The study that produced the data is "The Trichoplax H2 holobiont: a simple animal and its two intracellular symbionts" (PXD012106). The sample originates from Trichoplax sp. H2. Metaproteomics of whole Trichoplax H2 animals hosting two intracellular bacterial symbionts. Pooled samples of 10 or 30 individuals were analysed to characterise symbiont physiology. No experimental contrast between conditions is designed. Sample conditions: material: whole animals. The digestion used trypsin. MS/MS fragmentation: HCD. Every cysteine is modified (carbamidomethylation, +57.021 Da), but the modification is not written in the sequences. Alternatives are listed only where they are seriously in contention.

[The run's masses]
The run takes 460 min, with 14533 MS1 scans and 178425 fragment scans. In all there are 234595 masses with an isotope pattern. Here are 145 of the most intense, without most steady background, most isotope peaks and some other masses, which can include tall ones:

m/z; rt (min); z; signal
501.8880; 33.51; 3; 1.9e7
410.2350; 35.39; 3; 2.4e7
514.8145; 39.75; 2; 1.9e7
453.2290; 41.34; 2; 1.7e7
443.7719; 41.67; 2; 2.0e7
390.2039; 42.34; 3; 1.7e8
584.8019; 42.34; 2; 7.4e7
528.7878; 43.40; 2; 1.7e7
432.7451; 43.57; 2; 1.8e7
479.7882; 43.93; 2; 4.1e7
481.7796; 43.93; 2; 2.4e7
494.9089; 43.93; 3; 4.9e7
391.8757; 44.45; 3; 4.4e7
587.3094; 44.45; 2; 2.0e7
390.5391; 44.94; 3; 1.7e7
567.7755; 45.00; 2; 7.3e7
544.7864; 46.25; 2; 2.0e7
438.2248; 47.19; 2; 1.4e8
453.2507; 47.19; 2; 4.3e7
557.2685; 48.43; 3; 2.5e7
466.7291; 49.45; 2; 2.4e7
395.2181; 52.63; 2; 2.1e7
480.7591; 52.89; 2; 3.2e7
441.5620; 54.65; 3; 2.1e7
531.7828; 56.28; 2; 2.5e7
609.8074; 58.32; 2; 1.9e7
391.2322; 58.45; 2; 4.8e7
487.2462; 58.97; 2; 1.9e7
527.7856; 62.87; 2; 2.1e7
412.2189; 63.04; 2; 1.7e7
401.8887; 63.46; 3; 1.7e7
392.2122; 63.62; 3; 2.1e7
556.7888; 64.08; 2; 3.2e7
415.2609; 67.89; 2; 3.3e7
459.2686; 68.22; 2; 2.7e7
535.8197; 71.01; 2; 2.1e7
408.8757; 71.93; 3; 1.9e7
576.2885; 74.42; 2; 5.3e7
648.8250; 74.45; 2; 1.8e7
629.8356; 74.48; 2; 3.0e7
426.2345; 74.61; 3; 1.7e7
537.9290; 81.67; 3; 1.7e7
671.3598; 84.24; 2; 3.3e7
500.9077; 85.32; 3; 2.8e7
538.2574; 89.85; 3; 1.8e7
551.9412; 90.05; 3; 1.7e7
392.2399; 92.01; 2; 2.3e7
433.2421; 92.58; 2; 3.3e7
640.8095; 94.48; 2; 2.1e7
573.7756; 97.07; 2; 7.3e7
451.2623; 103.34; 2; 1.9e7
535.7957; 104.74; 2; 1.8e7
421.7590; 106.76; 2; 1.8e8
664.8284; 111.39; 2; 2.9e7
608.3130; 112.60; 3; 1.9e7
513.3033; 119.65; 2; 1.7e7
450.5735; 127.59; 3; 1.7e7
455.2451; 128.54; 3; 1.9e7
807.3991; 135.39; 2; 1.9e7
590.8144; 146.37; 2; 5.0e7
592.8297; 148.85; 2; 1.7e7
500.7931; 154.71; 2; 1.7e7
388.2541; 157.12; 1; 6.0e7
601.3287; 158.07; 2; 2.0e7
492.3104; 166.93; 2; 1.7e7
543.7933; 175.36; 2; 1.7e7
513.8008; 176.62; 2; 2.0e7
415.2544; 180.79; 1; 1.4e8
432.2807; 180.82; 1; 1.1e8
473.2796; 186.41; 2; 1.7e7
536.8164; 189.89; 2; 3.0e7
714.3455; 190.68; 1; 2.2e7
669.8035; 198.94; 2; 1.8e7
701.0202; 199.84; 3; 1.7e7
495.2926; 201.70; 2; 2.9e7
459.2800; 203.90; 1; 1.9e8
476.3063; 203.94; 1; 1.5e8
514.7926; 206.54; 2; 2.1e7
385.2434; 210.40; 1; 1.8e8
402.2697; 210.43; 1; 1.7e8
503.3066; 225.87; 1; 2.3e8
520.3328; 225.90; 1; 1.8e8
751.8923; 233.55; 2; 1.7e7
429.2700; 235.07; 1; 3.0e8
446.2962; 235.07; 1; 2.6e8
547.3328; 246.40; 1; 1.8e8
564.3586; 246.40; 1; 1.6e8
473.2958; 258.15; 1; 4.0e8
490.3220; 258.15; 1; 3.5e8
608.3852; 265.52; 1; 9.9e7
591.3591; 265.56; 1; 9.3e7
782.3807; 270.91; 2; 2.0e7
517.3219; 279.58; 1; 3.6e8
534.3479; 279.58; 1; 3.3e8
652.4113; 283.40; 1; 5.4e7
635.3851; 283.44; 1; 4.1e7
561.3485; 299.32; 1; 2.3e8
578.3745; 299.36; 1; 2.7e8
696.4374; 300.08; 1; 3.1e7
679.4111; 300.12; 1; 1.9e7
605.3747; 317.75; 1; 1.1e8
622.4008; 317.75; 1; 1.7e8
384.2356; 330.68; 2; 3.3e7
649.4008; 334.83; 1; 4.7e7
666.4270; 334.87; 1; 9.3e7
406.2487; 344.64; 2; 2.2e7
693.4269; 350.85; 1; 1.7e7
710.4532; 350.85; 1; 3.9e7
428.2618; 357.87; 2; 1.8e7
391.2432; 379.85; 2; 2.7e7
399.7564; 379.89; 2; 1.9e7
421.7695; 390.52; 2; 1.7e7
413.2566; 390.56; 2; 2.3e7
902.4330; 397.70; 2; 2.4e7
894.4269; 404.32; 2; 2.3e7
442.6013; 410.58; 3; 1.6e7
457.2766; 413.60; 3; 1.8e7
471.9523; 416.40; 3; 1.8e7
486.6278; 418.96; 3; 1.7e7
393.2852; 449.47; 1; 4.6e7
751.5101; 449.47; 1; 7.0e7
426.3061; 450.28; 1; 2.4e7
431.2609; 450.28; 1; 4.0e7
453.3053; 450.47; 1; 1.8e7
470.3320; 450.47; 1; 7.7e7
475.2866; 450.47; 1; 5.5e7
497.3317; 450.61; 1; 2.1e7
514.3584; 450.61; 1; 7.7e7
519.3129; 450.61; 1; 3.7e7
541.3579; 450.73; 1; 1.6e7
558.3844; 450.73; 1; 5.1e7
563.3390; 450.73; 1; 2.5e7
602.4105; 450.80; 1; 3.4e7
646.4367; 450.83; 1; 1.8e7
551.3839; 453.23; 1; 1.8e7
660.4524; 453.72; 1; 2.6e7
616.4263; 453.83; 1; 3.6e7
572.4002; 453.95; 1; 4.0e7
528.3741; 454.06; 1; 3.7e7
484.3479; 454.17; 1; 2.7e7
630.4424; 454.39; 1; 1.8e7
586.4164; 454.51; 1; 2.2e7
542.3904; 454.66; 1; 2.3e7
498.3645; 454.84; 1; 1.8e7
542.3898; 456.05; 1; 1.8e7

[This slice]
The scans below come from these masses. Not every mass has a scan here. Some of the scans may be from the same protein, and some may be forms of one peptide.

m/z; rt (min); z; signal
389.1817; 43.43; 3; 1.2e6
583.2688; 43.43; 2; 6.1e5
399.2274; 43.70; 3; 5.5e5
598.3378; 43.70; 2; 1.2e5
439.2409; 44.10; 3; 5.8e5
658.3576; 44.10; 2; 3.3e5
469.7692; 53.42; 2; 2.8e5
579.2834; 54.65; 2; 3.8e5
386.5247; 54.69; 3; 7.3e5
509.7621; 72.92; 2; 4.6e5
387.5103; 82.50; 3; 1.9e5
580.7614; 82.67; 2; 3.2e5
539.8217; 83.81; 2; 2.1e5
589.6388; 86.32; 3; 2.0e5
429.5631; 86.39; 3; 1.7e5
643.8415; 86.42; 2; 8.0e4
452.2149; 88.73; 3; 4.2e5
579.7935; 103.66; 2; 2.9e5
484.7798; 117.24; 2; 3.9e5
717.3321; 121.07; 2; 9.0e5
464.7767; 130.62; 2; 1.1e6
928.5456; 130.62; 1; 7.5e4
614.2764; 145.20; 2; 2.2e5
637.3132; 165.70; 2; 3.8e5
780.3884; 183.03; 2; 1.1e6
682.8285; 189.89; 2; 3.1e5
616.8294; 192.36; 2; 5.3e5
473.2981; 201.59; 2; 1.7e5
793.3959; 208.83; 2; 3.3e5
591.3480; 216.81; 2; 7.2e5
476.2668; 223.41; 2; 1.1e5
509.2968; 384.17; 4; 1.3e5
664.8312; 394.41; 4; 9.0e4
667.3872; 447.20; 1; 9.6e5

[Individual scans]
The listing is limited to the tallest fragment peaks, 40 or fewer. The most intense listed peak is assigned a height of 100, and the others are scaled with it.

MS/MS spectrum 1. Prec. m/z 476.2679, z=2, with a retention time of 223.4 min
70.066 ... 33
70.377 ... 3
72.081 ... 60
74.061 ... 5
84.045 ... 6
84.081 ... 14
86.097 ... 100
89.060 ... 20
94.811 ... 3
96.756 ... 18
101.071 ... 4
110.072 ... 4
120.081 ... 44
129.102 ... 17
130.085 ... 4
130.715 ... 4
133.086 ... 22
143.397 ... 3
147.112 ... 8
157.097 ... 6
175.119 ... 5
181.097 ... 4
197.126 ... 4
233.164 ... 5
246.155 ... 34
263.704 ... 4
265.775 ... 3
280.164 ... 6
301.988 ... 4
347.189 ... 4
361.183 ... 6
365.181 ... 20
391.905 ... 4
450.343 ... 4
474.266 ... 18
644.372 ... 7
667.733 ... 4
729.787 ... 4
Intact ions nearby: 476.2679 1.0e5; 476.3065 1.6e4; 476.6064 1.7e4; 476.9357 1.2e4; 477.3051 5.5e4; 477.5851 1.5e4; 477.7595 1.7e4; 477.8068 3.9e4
Possible sequences:
- (pyro)-QPVGLIDAR [0.99]
Annotation:
86.097	Imm-L/I
72.081	Imm-V
246.155	y2
70.066	Imm-P
365.181	b4
474.266	y4
129.102	int. VG-CO
644.372	y6
84.045	a1
157.097	int. VG
361.183	y3
280.164	a3
175.119	y1
101.071	Imm-Q
181.097	a2

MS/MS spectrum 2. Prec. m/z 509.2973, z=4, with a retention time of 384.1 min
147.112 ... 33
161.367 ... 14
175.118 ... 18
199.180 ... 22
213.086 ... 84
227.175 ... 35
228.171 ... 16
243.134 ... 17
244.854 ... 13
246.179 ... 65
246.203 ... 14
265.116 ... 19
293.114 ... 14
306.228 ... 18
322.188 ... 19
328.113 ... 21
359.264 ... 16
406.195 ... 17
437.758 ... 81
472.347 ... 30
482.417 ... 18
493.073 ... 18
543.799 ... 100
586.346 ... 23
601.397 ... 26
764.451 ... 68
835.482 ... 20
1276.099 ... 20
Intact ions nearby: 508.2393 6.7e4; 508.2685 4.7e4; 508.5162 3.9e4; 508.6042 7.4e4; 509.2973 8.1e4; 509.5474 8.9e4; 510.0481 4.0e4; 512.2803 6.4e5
Possible sequences:
- KPIIHVADPDIAYEILVK [0.99]
Annotation:
543.799	b10^2
213.086	int. DP
437.758	b8^2
764.451	y6
246.179	y2
227.175	int. II
147.112	y1
472.347	y4
199.180	int. II-CO
328.113	int. DPD
835.482	y7
265.116	int. YE-CO
406.195	int. YEI
243.134	int. EI
359.264	y3
228.171	y2-H2O
293.114	int. YE

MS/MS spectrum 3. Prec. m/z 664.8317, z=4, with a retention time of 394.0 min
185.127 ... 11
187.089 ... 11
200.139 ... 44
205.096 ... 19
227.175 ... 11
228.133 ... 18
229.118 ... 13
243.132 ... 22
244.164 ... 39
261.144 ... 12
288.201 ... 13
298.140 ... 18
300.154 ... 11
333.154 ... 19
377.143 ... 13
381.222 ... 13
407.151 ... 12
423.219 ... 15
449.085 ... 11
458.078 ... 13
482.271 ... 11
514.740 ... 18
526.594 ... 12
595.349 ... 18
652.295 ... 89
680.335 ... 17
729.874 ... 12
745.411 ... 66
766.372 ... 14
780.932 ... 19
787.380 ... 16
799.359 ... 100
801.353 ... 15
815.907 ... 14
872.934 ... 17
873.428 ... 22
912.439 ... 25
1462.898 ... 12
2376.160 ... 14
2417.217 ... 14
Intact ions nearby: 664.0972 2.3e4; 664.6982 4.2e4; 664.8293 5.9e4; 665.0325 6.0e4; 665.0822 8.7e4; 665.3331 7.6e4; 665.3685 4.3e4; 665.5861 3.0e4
Possible sequences:
- ATN(deam)GYALDKQHIFAVNLFNDFEK [0.70]
Annotation:
799.359	y6
652.295	y5
912.439	y7
872.934	b16^2
423.219	y3
815.907	b15^2
766.372	b14^2
377.143	int. FND
407.151	int. N(deam)GYA
300.154	int. ALD

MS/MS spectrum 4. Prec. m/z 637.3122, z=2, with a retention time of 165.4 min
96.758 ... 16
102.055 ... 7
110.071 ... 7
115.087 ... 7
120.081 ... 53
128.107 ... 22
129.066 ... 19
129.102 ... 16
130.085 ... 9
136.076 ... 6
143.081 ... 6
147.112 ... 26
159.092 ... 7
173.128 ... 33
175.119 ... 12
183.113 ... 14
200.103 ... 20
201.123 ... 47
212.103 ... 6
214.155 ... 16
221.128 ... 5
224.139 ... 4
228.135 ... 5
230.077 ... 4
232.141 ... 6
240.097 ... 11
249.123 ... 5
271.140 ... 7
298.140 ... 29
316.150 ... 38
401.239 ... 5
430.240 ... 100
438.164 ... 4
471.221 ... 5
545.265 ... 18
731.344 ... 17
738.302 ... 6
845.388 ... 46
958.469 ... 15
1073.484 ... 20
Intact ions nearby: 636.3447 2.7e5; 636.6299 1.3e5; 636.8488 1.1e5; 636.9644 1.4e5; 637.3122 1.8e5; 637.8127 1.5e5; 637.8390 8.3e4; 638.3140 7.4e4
Possible sequences:
- VTDINWDPTGR [0.99]
Annotation:
430.240	y4
201.123	b2
845.388	y7
316.150	b3
173.128	a2
298.140	b3-H2O
1073.484	y9
545.265	y5
731.344	y6
958.469	y8
183.113	b2-H2O
175.119	y1
159.092	Imm-W
232.141	y2
471.221	y8-NH3^2
228.135	int. IN

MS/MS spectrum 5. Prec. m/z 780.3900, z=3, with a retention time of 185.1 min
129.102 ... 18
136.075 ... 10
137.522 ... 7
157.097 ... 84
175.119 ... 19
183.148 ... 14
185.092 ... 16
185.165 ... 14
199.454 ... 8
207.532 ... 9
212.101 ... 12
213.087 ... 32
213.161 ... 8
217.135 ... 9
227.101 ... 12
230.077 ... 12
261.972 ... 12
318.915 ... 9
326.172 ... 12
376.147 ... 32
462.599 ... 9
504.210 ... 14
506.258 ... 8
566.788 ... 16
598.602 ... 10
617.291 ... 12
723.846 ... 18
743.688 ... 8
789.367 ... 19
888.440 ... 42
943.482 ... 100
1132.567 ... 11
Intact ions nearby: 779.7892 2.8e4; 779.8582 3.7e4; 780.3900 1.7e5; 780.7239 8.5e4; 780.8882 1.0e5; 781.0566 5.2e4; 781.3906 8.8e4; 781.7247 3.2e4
Possible sequences:
- SPPSQEKIEPNPFVEEENLR [0.90]
Annotation:
157.097	a2
888.440	y7
789.367	y6
175.119	y1
566.788	y9^2
185.092	b2
1132.567	y9

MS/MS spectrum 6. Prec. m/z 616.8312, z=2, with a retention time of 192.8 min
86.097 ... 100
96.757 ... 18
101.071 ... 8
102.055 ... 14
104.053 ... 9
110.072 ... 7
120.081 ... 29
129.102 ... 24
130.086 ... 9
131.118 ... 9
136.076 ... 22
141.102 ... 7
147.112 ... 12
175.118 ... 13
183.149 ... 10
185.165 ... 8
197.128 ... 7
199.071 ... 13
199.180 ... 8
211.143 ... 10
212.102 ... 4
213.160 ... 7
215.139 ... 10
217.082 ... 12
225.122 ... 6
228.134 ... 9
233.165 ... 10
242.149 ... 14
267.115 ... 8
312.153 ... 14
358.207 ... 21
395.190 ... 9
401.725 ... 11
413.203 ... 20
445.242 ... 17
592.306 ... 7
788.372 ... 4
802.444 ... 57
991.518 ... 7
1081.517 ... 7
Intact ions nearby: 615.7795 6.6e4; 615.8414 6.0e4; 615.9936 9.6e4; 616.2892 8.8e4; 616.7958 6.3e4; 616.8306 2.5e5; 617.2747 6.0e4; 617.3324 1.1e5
Possible sequences:
- ESLTPLFSPNK [0.99]
Annotation:
86.097	Imm-L/I
802.444	y7
120.081	Imm-F
129.102	y1-H2O
358.207	y3
413.203	b4-H2O
445.242	y4
312.153	b3-H2O
102.055	a1
199.071	b2-H2O
217.082	b2
147.112	y1
401.725	y7^2
183.149	int. PL-CO
215.139	int. LT
211.143	int. PL
130.086	y1-NH3
592.306	y5
197.128	int. LT-H2O
212.102	int. PN

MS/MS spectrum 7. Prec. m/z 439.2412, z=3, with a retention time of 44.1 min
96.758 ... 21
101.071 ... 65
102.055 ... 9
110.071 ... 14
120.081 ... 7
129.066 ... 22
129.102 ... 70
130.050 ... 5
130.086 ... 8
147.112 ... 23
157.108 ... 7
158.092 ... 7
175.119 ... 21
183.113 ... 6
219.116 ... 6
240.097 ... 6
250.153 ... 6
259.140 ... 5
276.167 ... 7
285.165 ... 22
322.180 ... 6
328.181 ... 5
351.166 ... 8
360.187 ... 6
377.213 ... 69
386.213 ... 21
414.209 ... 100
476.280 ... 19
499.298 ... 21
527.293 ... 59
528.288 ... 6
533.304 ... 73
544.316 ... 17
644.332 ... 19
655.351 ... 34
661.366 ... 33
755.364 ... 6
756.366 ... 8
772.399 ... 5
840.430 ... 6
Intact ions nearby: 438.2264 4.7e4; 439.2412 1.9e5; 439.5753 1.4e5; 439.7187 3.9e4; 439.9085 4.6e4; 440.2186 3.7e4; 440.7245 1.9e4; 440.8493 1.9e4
Possible sequences:
- RQELQQGVTTR [0.99]
Annotation:
414.209	b3
533.304	y5
377.213	y3
101.071	Imm-Q
527.293	b4
655.351	b5
661.366	y6
285.165	b2
499.298	a4
175.119	y1
386.213	a3
644.332	y6-NH3
476.280	y4
102.055	Imm-E
157.108	y1-H2O
158.092	y1-NH3
276.167	y2
840.430	b7
360.187	y3-NH3
322.180	y6-H2O^2
259.140	y2-NH3
328.181	b5^2
772.399	y7-NH3

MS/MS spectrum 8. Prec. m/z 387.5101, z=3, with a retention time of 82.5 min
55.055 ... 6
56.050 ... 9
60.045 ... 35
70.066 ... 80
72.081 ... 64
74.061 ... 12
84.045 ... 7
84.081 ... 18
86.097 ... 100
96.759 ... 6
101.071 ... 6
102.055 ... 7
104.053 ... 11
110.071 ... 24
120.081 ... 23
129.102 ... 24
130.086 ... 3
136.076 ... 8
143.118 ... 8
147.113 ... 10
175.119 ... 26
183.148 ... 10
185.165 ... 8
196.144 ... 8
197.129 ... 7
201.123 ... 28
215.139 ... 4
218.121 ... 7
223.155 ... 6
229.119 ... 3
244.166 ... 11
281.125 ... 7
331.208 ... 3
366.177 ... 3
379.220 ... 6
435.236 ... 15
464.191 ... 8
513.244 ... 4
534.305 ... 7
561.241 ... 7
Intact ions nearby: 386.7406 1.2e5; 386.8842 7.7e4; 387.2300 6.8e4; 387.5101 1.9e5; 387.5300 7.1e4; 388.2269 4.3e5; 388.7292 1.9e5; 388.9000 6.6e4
Possible sequences:
- HIDFSPCER [0.98]
Annotation:
86.097	Imm-L/I
70.066	Imm-P
60.045	Imm-S
201.123	int. ID-CO
175.119	y1
110.071	Imm-H
120.081	Imm-F
464.191	y3
84.045	Imm-E-H2O
281.125	y4^2
102.055	Imm-E
561.241	y4
223.155	a2
513.244	b4
229.119	int. ID
366.177	b3

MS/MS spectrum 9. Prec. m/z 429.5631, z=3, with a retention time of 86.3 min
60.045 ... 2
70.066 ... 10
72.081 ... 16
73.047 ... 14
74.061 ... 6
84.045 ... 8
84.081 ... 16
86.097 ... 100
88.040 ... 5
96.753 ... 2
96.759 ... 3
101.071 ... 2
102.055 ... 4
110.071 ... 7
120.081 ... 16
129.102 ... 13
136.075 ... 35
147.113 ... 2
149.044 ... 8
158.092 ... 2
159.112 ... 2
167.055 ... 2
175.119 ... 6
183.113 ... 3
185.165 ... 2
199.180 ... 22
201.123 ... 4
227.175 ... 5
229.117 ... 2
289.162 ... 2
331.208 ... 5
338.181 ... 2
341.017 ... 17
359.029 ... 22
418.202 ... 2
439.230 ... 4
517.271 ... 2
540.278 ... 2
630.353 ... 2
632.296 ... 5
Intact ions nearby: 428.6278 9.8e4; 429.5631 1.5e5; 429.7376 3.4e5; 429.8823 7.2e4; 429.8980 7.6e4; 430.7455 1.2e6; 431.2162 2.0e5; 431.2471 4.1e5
Possible sequences:
- KLVQDYTTYR [0.90]
Annotation:
86.097	Imm-L/I
136.075	Imm-Y
84.081	Imm-K-NH3
72.081	Imm-V
84.045	Imm-Q-NH3
175.119	y1
74.061	Imm-T
88.040	Imm-D
439.230	y3
540.278	y4
338.181	y2
101.071	Imm-Q
158.092	y1-NH3

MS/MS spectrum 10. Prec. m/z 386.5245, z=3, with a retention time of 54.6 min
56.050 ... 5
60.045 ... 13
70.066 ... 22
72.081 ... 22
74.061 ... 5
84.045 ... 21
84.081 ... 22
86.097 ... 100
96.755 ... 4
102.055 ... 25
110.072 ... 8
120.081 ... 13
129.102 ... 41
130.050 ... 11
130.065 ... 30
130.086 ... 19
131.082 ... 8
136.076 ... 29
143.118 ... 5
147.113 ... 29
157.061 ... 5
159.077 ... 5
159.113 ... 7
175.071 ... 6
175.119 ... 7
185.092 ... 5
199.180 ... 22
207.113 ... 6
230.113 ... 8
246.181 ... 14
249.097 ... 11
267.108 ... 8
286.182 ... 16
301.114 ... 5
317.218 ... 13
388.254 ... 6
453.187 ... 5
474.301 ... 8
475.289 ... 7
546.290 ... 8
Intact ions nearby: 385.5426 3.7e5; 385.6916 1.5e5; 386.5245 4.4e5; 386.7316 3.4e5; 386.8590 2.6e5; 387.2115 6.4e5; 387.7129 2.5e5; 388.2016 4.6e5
Possible sequences:
- EHWTESAAVK [0.99]
Annotation:
129.102	y1-H2O
147.113	y1
102.055	a1
84.081	Imm-K-NH3
72.081	Imm-V
84.045	Imm-E-H2O
130.086	y1-NH3
246.181	y2
60.045	Imm-S
317.218	y3
249.097	b2-H2O
110.072	Imm-H
267.108	b2
230.113	int. SAA
159.113	y3^2
475.289	y5
388.254	y4
74.061	y1^2
453.187	b3

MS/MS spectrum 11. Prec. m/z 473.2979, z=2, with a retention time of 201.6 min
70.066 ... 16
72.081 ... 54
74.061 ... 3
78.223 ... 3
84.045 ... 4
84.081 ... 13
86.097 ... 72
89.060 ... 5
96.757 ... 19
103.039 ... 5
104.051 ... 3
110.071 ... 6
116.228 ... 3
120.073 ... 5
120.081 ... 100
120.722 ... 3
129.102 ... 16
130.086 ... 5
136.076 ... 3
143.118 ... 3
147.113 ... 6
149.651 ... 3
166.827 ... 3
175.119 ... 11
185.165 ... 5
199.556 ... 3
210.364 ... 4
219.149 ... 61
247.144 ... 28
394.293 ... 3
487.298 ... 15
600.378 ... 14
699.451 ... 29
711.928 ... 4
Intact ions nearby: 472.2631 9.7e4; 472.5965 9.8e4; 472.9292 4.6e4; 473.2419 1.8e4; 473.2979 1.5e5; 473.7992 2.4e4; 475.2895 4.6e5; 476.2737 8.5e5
Possible sequences:
- FVVLAQLR [0.95]
Annotation:
120.081	Imm-F
86.097	Imm-L/I
219.149	a2
72.081	Imm-V
699.451	y6
247.144	b2
487.298	y4
600.378	y5
175.119	y1
84.045	Imm-Q-NH3

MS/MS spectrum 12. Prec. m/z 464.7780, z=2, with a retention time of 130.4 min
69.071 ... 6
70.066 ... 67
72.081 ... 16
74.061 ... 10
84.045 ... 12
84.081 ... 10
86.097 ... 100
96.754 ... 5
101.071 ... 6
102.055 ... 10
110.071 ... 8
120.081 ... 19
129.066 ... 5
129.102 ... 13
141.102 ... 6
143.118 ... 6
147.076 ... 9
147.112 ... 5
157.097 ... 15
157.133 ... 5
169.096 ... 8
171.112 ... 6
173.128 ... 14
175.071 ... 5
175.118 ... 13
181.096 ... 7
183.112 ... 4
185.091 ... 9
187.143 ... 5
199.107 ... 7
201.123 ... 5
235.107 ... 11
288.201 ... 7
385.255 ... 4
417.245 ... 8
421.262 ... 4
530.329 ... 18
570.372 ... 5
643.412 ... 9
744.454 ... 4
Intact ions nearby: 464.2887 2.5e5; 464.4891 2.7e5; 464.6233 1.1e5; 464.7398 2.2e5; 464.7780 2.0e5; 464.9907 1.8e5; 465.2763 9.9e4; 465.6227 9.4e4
Possible sequences:
- SPTLIIER [0.99]
Annotation:
86.097	Imm-L/I
70.066	Imm-P
530.329	y4
157.097	a2
175.118	y1
84.045	Imm-E-H2O
74.061	Imm-T
102.055	Imm-E
643.412	y5
185.091	b2
417.245	y3
181.096	int. PT-H2O
199.107	int. PT
171.112	int. PT-CO
421.262	y7^2
744.454	y6

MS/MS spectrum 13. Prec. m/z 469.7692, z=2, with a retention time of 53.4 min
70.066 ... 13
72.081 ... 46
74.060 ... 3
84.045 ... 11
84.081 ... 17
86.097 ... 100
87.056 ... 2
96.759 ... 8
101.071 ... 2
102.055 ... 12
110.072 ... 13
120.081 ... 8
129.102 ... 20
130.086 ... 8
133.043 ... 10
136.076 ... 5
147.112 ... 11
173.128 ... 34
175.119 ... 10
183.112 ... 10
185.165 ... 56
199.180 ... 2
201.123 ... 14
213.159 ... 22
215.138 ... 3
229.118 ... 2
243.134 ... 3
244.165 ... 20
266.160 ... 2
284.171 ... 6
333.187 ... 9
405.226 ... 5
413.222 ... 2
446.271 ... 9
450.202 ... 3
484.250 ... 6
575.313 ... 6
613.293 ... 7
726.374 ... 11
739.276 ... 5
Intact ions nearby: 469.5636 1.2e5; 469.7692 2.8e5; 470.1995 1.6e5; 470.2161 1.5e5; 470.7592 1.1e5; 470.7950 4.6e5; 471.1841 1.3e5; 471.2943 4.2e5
Possible sequences:
- LVIEAEHK [0.99]
Annotation:
86.097	Imm-L/I
185.165	a2
72.081	Imm-V
213.159	b2
129.102	y1-H2O
84.081	Imm-K-NH3
110.072	Imm-H
102.055	Imm-E
84.045	Imm-E-H2O
726.374	y6
147.112	y1
130.086	y1-NH3
613.293	y5
284.171	y2
484.250	y4
243.134	int. IE
215.138	int. IE-CO
266.160	y2-H2O

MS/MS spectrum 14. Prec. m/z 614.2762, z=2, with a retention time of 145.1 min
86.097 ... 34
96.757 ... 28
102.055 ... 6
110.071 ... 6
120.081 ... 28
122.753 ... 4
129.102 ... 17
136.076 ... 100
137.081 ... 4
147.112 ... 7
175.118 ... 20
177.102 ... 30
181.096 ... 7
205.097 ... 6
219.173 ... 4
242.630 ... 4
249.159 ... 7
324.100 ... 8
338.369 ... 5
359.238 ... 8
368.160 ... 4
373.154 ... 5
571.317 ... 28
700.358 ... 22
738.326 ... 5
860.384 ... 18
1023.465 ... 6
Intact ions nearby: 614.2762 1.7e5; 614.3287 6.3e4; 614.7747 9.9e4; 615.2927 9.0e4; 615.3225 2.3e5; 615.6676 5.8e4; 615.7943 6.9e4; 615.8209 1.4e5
Possible sequences:
- GFYCEPDAIR [0.99]
Annotation:
136.076	Imm-Y
86.097	Imm-L/I
177.102	a2
571.317	y5
120.081	Imm-F
700.358	y6
175.118	y1
860.384	y7
359.238	y3
324.100	int. YC
102.055	Imm-E
205.097	b2
1023.465	y8
137.081	Imm-Y iso1
368.160	b3

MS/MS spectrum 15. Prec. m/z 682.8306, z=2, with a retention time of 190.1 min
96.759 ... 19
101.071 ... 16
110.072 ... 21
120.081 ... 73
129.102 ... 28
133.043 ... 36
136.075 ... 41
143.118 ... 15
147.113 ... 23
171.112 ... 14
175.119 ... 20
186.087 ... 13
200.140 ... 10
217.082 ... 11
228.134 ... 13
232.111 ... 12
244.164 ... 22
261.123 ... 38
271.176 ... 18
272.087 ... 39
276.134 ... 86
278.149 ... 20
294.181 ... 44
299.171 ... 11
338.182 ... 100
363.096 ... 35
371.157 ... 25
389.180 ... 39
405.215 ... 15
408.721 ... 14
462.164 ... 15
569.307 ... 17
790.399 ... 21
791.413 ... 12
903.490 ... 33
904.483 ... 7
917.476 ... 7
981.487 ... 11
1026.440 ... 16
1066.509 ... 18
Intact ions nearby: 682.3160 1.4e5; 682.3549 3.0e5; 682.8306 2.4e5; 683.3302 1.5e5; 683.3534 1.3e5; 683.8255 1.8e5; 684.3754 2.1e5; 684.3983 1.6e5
Possible sequences:
- SDCVIN(deam)GVQFPK [0.70]
Annotation:
120.081	Imm-F
133.043	Imm-C(cam)
363.096	b3
903.490	y8
129.102	y1-H2O
147.113	y1
244.164	y2
101.071	Imm-Q
462.164	b4

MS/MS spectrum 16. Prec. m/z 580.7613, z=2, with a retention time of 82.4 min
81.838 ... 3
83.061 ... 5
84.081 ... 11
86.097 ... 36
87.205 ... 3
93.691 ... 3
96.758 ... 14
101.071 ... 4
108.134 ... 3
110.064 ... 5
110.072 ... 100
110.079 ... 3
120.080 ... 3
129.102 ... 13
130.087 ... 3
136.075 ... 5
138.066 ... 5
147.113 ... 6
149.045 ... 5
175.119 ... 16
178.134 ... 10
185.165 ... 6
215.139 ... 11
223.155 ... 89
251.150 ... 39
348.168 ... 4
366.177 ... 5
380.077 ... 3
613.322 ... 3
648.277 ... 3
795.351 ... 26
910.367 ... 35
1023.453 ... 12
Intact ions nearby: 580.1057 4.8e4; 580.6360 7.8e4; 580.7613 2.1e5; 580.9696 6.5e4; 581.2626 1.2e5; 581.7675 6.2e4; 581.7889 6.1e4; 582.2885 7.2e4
Possible sequences:
- HIDFSPCER [0.99]
Annotation:
110.072	Imm-H
223.155	a2
251.150	b2
86.097	Imm-L/I
910.367	y7
795.351	y6
175.119	y1
1023.453	y8
366.177	b3
348.168	b3-H2O
120.080	Imm-F
648.277	y5

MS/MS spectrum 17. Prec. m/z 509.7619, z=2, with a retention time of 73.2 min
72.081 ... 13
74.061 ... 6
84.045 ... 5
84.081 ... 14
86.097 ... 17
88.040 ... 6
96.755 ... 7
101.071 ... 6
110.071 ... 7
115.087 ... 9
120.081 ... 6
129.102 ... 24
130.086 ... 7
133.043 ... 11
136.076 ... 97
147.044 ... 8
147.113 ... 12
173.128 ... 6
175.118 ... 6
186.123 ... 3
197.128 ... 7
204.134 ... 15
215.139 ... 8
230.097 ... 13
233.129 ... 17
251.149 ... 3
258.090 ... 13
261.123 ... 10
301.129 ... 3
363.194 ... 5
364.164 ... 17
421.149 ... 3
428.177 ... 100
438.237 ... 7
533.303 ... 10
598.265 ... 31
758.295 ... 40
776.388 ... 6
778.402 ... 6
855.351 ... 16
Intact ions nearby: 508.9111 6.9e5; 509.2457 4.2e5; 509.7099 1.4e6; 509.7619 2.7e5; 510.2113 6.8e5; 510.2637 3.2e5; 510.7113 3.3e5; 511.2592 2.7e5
Possible sequences:
- ELDQGLSTR [0.65]
Annotation:
86.097	Imm-L/I
533.303	y5
215.139	a2
74.061	Imm-T
101.071	Imm-Q
88.040	Imm-D
776.388	y7
175.118	y1
84.045	Imm-E-H2O
363.194	y3
Another precursor seems to contribute: YPCSFCGK (2+, m/z 509.71): y1 147.113, y2 204.134, b2 261.123, y3 364.164, y5 598.265, y6 758.295, y7 855.351

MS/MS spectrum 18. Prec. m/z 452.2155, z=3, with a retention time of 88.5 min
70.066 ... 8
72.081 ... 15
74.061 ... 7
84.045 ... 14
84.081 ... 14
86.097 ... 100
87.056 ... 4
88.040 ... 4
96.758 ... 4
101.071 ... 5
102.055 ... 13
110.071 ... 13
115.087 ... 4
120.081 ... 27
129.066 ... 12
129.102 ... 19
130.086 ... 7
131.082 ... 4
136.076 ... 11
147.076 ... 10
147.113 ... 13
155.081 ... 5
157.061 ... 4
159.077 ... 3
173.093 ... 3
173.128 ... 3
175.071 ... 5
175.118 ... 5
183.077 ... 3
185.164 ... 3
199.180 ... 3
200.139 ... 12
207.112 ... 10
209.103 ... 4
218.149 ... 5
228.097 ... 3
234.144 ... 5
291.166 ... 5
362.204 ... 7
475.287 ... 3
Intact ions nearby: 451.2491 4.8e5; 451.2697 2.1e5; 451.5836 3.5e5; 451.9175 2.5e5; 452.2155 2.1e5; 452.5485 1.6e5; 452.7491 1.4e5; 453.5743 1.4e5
Possible sequences:
- SSASFYELHDAK [0.90]
Annotation:
86.097	Imm-L/I
120.081	Imm-F
129.102	y1-H2O
84.045	Imm-E-H2O
84.081	Imm-K-NH3
147.113	y1
110.071	Imm-H
102.055	Imm-E
200.139	y2-H2O
136.076	Imm-Y
147.076	a2
130.086	y1-NH3
74.061	y1^2
175.071	b2
218.149	y2
157.061	b2-H2O
131.082	int. SA-CO
88.040	Imm-D
228.097	b3-H2O
159.077	int. SA

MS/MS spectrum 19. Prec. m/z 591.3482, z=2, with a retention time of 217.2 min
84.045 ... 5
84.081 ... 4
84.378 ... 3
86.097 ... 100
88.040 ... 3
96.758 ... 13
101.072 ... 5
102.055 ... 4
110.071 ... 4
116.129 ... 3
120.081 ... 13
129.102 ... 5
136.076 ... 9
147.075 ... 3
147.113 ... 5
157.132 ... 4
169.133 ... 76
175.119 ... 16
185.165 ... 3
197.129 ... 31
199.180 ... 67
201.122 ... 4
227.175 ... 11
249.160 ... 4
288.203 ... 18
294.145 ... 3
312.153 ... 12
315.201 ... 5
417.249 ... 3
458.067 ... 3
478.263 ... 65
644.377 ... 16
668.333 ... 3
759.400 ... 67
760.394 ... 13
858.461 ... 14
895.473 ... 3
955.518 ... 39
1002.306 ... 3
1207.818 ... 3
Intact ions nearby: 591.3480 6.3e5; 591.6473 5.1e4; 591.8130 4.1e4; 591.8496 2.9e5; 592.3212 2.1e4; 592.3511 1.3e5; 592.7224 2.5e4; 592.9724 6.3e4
Possible sequences:
- LIPVDNIELR [0.99]
Annotation:
86.097	Imm-L/I
169.133	int. PV-CO
199.180	a2
759.400	y6
478.263	y8^2
955.518	y8
197.129	int. PV
288.203	y2
175.119	y1
644.377	y5
858.461	y7
312.153	int. PVD
227.175	b2
84.045	Imm-E-H2O
102.055	Imm-E
417.249	y3
88.040	Imm-D

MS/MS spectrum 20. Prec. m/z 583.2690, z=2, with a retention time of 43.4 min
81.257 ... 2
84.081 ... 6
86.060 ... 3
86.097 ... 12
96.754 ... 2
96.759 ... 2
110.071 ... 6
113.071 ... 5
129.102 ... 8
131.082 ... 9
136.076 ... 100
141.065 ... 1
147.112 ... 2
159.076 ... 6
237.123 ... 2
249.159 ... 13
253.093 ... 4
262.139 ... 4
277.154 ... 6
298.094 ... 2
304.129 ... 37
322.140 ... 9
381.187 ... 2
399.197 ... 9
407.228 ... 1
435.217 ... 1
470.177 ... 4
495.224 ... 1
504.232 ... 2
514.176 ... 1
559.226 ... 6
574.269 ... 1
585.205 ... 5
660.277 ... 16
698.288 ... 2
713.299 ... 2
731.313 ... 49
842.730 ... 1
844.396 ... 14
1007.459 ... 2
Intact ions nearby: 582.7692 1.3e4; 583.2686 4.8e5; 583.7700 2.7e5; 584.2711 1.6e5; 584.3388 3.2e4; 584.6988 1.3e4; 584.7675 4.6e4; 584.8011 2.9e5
Possible sequences:
- GTYLATCHDK [0.99]
Annotation:
136.076	Imm-Y
731.313	y6
304.129	b3-H2O
660.277	y5
844.396	y7
249.159	int. YL-CO
86.097	Imm-L/I
322.140	b3
399.197	y3
131.082	a2
129.102	y1-H2O
84.081	Imm-K-NH3
559.226	y4
277.154	int. YL
159.076	b2
110.071	Imm-H
253.093	int. HD
262.139	y2
470.177	int. ATCH
147.112	y1
713.299	y6-H2O
1007.459	y8
504.232	y8^2
298.094	int. CH
381.187	y3-H2O
141.065	b2-H2O
495.224	y8-H2O^2

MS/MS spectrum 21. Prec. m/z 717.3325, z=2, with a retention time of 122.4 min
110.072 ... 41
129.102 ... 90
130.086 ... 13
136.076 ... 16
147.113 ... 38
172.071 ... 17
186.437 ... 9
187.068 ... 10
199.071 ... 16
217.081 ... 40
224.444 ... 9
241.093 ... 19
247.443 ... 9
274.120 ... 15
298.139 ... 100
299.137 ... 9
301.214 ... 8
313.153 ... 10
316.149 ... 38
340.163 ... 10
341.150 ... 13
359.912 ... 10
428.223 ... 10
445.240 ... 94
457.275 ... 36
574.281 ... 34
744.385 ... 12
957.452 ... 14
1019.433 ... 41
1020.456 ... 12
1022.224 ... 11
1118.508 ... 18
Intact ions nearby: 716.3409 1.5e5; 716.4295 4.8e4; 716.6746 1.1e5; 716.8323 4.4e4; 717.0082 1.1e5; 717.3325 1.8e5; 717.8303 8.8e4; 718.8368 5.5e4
Possible sequences:
- DTVVDCGIEPGGSK [0.99]
Annotation:
298.139	b3-H2O
445.240	y5
129.102	y1-H2O
1019.433	y10
217.081	b2
147.113	y1
316.149	b3
574.281	y6
1118.508	y11
199.071	b2-H2O
130.086	y1-NH3
744.385	y8

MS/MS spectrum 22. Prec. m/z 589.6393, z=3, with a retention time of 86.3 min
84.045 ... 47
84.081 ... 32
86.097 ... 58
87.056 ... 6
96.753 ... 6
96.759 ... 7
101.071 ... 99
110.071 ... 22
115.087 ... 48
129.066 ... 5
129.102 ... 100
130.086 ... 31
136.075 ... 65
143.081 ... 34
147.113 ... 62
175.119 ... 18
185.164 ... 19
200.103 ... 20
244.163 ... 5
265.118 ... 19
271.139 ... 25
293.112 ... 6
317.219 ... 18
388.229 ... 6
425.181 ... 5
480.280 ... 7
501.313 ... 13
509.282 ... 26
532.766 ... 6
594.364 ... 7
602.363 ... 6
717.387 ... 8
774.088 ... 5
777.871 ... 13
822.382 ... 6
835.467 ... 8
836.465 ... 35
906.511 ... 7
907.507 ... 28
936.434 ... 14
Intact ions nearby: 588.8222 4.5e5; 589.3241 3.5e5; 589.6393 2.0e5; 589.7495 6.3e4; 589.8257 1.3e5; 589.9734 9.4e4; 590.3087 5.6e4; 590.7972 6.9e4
Possible sequences:
- VLHKIDNDDDTINVR [0.90]
Annotation:
86.097	Imm-L/I
84.081	Imm-K-NH3
110.071	Imm-H
185.164	a2
175.119	y1
501.313	y4
777.871	y13^2
717.387	y6
388.229	y3
87.056	Imm-N
602.363	y5

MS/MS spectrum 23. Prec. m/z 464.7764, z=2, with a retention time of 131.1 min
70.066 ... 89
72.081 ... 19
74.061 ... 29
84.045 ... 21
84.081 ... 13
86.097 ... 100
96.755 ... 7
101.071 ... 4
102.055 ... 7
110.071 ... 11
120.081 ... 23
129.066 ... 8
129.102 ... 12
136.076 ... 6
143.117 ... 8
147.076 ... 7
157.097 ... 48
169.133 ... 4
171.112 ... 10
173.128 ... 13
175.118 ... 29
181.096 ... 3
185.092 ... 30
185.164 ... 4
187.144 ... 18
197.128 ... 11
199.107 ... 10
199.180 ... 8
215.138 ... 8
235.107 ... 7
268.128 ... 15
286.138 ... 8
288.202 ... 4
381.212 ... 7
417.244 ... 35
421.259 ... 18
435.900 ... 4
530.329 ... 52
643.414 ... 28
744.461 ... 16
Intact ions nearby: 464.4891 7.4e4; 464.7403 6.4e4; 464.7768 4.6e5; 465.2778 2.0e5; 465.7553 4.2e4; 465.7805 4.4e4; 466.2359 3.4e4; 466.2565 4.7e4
The same precursor as scan 12. Recurring here: that scan's b2, y1, y3, y4, y5, y6 and y7^2.
Possible sequences:
- SPTLIIER [0.99]
Annotation:
86.097	Imm-L/I
70.066	Imm-P
530.329	y4
157.097	a2
417.244	y3
185.092	b2
74.061	Imm-T
175.118	y1
643.414	y5
84.045	Imm-E-H2O
187.144	int. TL-CO
421.259	y7^2
744.461	y6
268.128	b3-H2O
197.128	int. TL-H2O
171.112	int. PT-CO
199.107	int. PT
215.138	int. TL
286.138	b3
102.055	Imm-E
381.212	b4-H2O
181.096	int. PT-H2O

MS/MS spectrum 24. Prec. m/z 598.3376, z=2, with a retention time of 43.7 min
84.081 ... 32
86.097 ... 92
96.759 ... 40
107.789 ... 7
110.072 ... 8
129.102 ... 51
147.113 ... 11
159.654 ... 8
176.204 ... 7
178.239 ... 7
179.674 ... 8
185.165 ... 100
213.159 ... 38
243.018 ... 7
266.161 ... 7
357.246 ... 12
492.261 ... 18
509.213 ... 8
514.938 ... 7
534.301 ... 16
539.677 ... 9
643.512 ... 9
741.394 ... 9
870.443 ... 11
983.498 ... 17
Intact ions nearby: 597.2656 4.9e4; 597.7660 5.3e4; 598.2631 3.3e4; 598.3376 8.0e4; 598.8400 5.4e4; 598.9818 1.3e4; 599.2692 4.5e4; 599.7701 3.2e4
Against scan 13, the neutral mass is about 257.14 Da heavier. The peaks in common include that scan's b2 and y1. Moved by the same mass: that scan's y4 to 741.394 (y6 here), y5 to 870.443 (y7 here), y6 to 983.498 (y8 here).
Possible sequences:
- LVIEAEHKEK [0.90]
Annotation:
185.165	a2
86.097	Imm-L/I
129.102	y1-H2O
213.159	b2
84.081	Imm-K-NH3
492.261	y8^2
983.498	y8
147.113	y1
870.443	y7
741.394	y6
110.072	Imm-H
266.161	int. HK

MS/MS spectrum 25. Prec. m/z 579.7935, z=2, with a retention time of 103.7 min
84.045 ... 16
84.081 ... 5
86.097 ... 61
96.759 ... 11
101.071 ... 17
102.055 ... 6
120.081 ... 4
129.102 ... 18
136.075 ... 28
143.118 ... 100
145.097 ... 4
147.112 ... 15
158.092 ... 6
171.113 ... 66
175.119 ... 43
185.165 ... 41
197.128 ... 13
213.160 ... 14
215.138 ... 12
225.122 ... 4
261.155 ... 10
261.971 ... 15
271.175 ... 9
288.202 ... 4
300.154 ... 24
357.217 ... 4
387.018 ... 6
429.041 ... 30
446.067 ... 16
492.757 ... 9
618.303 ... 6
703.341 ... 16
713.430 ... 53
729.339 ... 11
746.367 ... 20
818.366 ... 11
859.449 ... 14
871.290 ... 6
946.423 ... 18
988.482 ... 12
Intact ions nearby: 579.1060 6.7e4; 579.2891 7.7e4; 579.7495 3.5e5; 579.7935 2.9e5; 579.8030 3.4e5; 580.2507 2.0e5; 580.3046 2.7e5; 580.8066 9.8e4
Possible sequences:
- LVQDYTTYR [0.85]
Annotation:
86.097	Imm-L/I
175.119	y1
185.165	a2
136.075	Imm-Y
946.423	y7
101.071	Imm-Q
84.045	Imm-Q-NH3
703.341	y5
213.160	b2
818.366	y6
158.092	y1-NH3

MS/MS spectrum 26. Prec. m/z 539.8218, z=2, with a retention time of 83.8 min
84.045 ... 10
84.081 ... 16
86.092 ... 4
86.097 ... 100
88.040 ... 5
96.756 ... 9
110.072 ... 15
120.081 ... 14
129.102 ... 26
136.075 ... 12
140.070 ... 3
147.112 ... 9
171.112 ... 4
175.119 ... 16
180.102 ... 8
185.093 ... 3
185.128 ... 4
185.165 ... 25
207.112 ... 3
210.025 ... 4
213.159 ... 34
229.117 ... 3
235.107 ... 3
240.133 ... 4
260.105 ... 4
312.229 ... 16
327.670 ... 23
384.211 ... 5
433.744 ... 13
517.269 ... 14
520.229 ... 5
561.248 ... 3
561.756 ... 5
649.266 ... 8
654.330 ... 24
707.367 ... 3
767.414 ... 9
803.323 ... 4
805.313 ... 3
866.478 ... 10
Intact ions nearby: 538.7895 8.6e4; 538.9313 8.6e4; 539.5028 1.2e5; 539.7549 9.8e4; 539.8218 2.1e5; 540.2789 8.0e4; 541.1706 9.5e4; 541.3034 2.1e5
Possible sequences:
- LVVIHGEGVR [0.99]
Annotation:
86.097	Imm-L/I
213.159	b2
185.165	a2
654.330	y6
327.670	y6^2
312.229	b3
175.119	y1
110.072	Imm-H
517.269	y5
433.744	y8^2
84.045	Imm-E-H2O
866.478	y8
767.414	y7
384.211	y7^2

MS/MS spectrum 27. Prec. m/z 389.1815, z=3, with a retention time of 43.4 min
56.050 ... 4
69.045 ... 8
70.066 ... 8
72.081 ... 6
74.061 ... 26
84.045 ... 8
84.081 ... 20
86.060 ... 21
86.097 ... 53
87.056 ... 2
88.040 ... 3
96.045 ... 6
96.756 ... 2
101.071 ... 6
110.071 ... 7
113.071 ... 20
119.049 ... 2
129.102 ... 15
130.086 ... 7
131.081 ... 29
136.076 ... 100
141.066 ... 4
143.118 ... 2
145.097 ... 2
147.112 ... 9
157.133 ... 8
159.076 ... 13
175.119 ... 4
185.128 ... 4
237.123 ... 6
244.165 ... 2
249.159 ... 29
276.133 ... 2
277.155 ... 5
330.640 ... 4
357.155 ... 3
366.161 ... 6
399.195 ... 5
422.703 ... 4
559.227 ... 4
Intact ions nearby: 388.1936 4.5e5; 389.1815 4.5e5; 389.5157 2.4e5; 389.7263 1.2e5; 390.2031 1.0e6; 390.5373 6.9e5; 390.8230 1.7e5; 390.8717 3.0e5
Same neutral mass as scan 20, at another charge and at about the same time. Recurring here: scan 20's b2, y1, y3 and y4.
Possible sequences:
- GTYLATCHDK [0.99]
Annotation:
136.076	Imm-Y
86.097	Imm-L/I
249.159	int. YL-CO
131.081	a2
74.061	y1^2
84.081	Imm-K-NH3
129.102	y1-H2O
159.076	b2
147.112	y1
157.133	int. LA-CO
110.071	Imm-H
130.086	y1-NH3
366.161	y6^2
399.195	y3
277.155	int. YL
330.640	y5^2
185.128	int. LA
141.066	b2-H2O
559.227	y4
422.703	y7^2
357.155	y6-H2O^2
88.040	Imm-D

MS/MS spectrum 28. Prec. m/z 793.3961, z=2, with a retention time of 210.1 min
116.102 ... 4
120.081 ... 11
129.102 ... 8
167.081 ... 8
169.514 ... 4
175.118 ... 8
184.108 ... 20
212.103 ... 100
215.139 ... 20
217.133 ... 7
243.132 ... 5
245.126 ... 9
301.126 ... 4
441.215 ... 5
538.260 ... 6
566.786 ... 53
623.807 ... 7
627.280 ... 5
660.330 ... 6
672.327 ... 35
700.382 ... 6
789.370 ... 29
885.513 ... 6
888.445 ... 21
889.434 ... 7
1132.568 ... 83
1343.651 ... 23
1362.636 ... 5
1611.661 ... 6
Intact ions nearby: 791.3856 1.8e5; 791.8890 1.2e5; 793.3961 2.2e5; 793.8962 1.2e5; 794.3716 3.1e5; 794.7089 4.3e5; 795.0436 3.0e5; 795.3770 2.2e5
Against scan 5, this peptide measures about 753.37 Da lighter. Recurring here: scan 5's y1, y6, y7, y9 and y9^2.
Possible sequences:
- IEPNPFVEEENLR [0.99]
Annotation:
212.103	int. PN
1132.568	y9
566.786	y9^2
672.327	y11^2
789.370	y6
1343.651	y11
888.445	y7
184.108	int. PN-CO
215.139	a2
120.081	Imm-F
245.126	int. PF
175.118	y1
217.133	int. PF-CO
623.807	y10^2
660.330	y5
243.132	b2

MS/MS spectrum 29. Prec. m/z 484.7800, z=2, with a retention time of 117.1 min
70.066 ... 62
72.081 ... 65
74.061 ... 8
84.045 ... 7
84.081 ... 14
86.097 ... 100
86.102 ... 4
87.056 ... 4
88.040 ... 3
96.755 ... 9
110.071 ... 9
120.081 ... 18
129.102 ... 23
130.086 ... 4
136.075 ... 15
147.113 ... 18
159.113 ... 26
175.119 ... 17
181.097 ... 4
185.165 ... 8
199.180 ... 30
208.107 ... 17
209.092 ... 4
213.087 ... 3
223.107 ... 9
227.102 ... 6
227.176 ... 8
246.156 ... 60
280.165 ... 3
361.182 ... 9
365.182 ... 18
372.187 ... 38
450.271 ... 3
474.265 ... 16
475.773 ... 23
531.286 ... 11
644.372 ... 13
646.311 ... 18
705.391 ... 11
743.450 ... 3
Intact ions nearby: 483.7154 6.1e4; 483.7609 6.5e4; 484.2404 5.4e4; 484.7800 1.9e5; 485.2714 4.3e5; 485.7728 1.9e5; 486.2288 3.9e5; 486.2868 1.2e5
Relative to scan 1, the neutral mass is about 17.02 Da heavier. Recurring here: scan 1's y1, y2, y3, y4 and y6.
Possible sequences:
- QPVGLIDAR [0.99]
Annotation:
86.097	Imm-L/I
72.081	Imm-V
70.066	Imm-P
246.156	y2
199.180	int. LI-CO
475.773	p-H2O^2
365.182	b4-NH3
208.107	b2-H2O
175.119	y1
474.265	y4
644.372	y6
705.391	b7-H2O
361.182	y3
227.176	int. LI
84.045	Imm-Q-NH3
209.092	b2-NH3
88.040	Imm-D

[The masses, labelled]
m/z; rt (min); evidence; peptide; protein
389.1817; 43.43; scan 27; GTYLATCHDK; Eukaryotic translation initiation factor 3 subunit B (B3RPX9)
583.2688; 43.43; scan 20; GTYLATCHDK; Eukaryotic translation initiation factor 3 subunit B (B3RPX9)
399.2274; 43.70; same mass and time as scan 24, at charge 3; LVIEAEHKEK; Cytochrome P450 (B3RU50)
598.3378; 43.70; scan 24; LVIEAEHKEK; Cytochrome P450 (B3RU50)
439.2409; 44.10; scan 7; RQELQQGVTTR; a variant or close relative of Cytochrome P450 (B3RU50)
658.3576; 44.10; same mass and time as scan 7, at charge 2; RQELQQGVTTR; a variant or close relative of Cytochrome P450 (B3RU50)
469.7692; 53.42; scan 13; LVIEAEHK; Cytochrome P450 (B3RU50)
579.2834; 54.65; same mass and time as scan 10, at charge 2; EHWTESAAVK; Eukaryotic translation initiation factor 3 subunit B (B3RPX9)
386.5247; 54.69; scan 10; EHWTESAAVK; Eukaryotic translation initiation factor 3 subunit B (B3RPX9)
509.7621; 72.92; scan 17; ELDQGLSTR (uncertain); Cytochrome P450 (B3RU50), if the peptide is right
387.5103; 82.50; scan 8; HIDFSPCER; Eukaryotic translation initiation factor 3 subunit B (B3RPX9)
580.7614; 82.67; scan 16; HIDFSPCER; Eukaryotic translation initiation factor 3 subunit B (B3RPX9)
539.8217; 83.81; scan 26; LVVIHGEGVR; Eukaryotic translation initiation factor 3 subunit B (B3RPX9)
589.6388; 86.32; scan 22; VLHKIDNDDDTINVR; Cytochrome P450 (B3RU50)
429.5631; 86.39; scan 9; KLVQDYTTYR; Eukaryotic translation initiation factor 3 subunit B (B3RPX9)
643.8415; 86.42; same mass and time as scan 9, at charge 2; KLVQDYTTYR; Eukaryotic translation initiation factor 3 subunit B (B3RPX9)
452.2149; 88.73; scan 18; SSASFYELHDAK; Eukaryotic translation initiation factor 3 subunit B (B3RPX9)
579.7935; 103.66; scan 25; LVQDYTTYR; Eukaryotic translation initiation factor 3 subunit B (B3RPX9)
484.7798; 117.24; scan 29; QPVGLIDAR; Cytochrome P450 (B3RU50)
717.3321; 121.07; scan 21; DTVVDCGIEPGGSK; Eukaryotic translation initiation factor 3 subunit B (B3RPX9)
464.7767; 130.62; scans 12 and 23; SPTLIIER; Eukaryotic translation initiation factor 3 subunit B (B3RPX9)
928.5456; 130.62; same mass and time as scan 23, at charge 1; SPTLIIER; Eukaryotic translation initiation factor 3 subunit B (B3RPX9)
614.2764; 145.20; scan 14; GFYCEPDAIR; Eukaryotic translation initiation factor 3 subunit B (B3RPX9)
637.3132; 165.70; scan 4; VTDINWDPTGR; Eukaryotic translation initiation factor 3 subunit B (B3RPX9)
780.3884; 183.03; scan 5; SPPSQEKIEPNPFVEEENLR; Eukaryotic translation initiation factor 3 subunit B (B3RPX9)
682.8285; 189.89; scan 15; SDCVIN(deam)GVQFPK (uncertain); Cytochrome P450 (B3RU50), if the peptide is right
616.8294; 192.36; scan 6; ESLTPLFSPNK; Cytochrome P450 (B3RU50)
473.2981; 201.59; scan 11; FVVLAQLR; Eukaryotic translation initiation factor 3 subunit B (B3RPX9)
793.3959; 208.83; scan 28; IEPNPFVEEENLR; Eukaryotic translation initiation factor 3 subunit B (B3RPX9)
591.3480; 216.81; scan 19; LIPVDNIELR; Eukaryotic translation initiation factor 3 subunit B (B3RPX9)
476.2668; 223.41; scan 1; (pyro)-QPVGLIDAR; Cytochrome P450 (B3RU50)
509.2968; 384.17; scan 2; KPIIHVADPDIAYEILVK; Cytochrome P450 (B3RU50)
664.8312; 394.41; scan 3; ATN(deam)GYALDKQHIFAVNLFNDFEK (uncertain); Eukaryotic translation initiation factor 3 subunit B (B3RPX9), if the peptide is right
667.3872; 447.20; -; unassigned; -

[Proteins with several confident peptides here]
- Scans 1, 2, 6, 7, 13, 22, 24 and 29: 7 peptides of Cytochrome P450 (TRIADDRAFT_13732, B3RU50, Trichoplax adhaerens) or of its close relatives. Scans 15 and 17 may belong here too.
- Scans 4, 5, 8, 9, 10, 11, 12, 14, 16, 18, 19, 20, 21, 23, 25, 26, 27 and 28: 15 peptides of Eukaryotic translation initiation factor 3 subunit B (TRIADDRAFT_21889, B3RPX9, Trichoplax adhaerens). These scans cover residues 151-170, 199-216, 221-230, 253-261, 295-304, 437-482, 507-514, 540-550 and 638-647 of its 694 residues. Scan 3 may belong here too.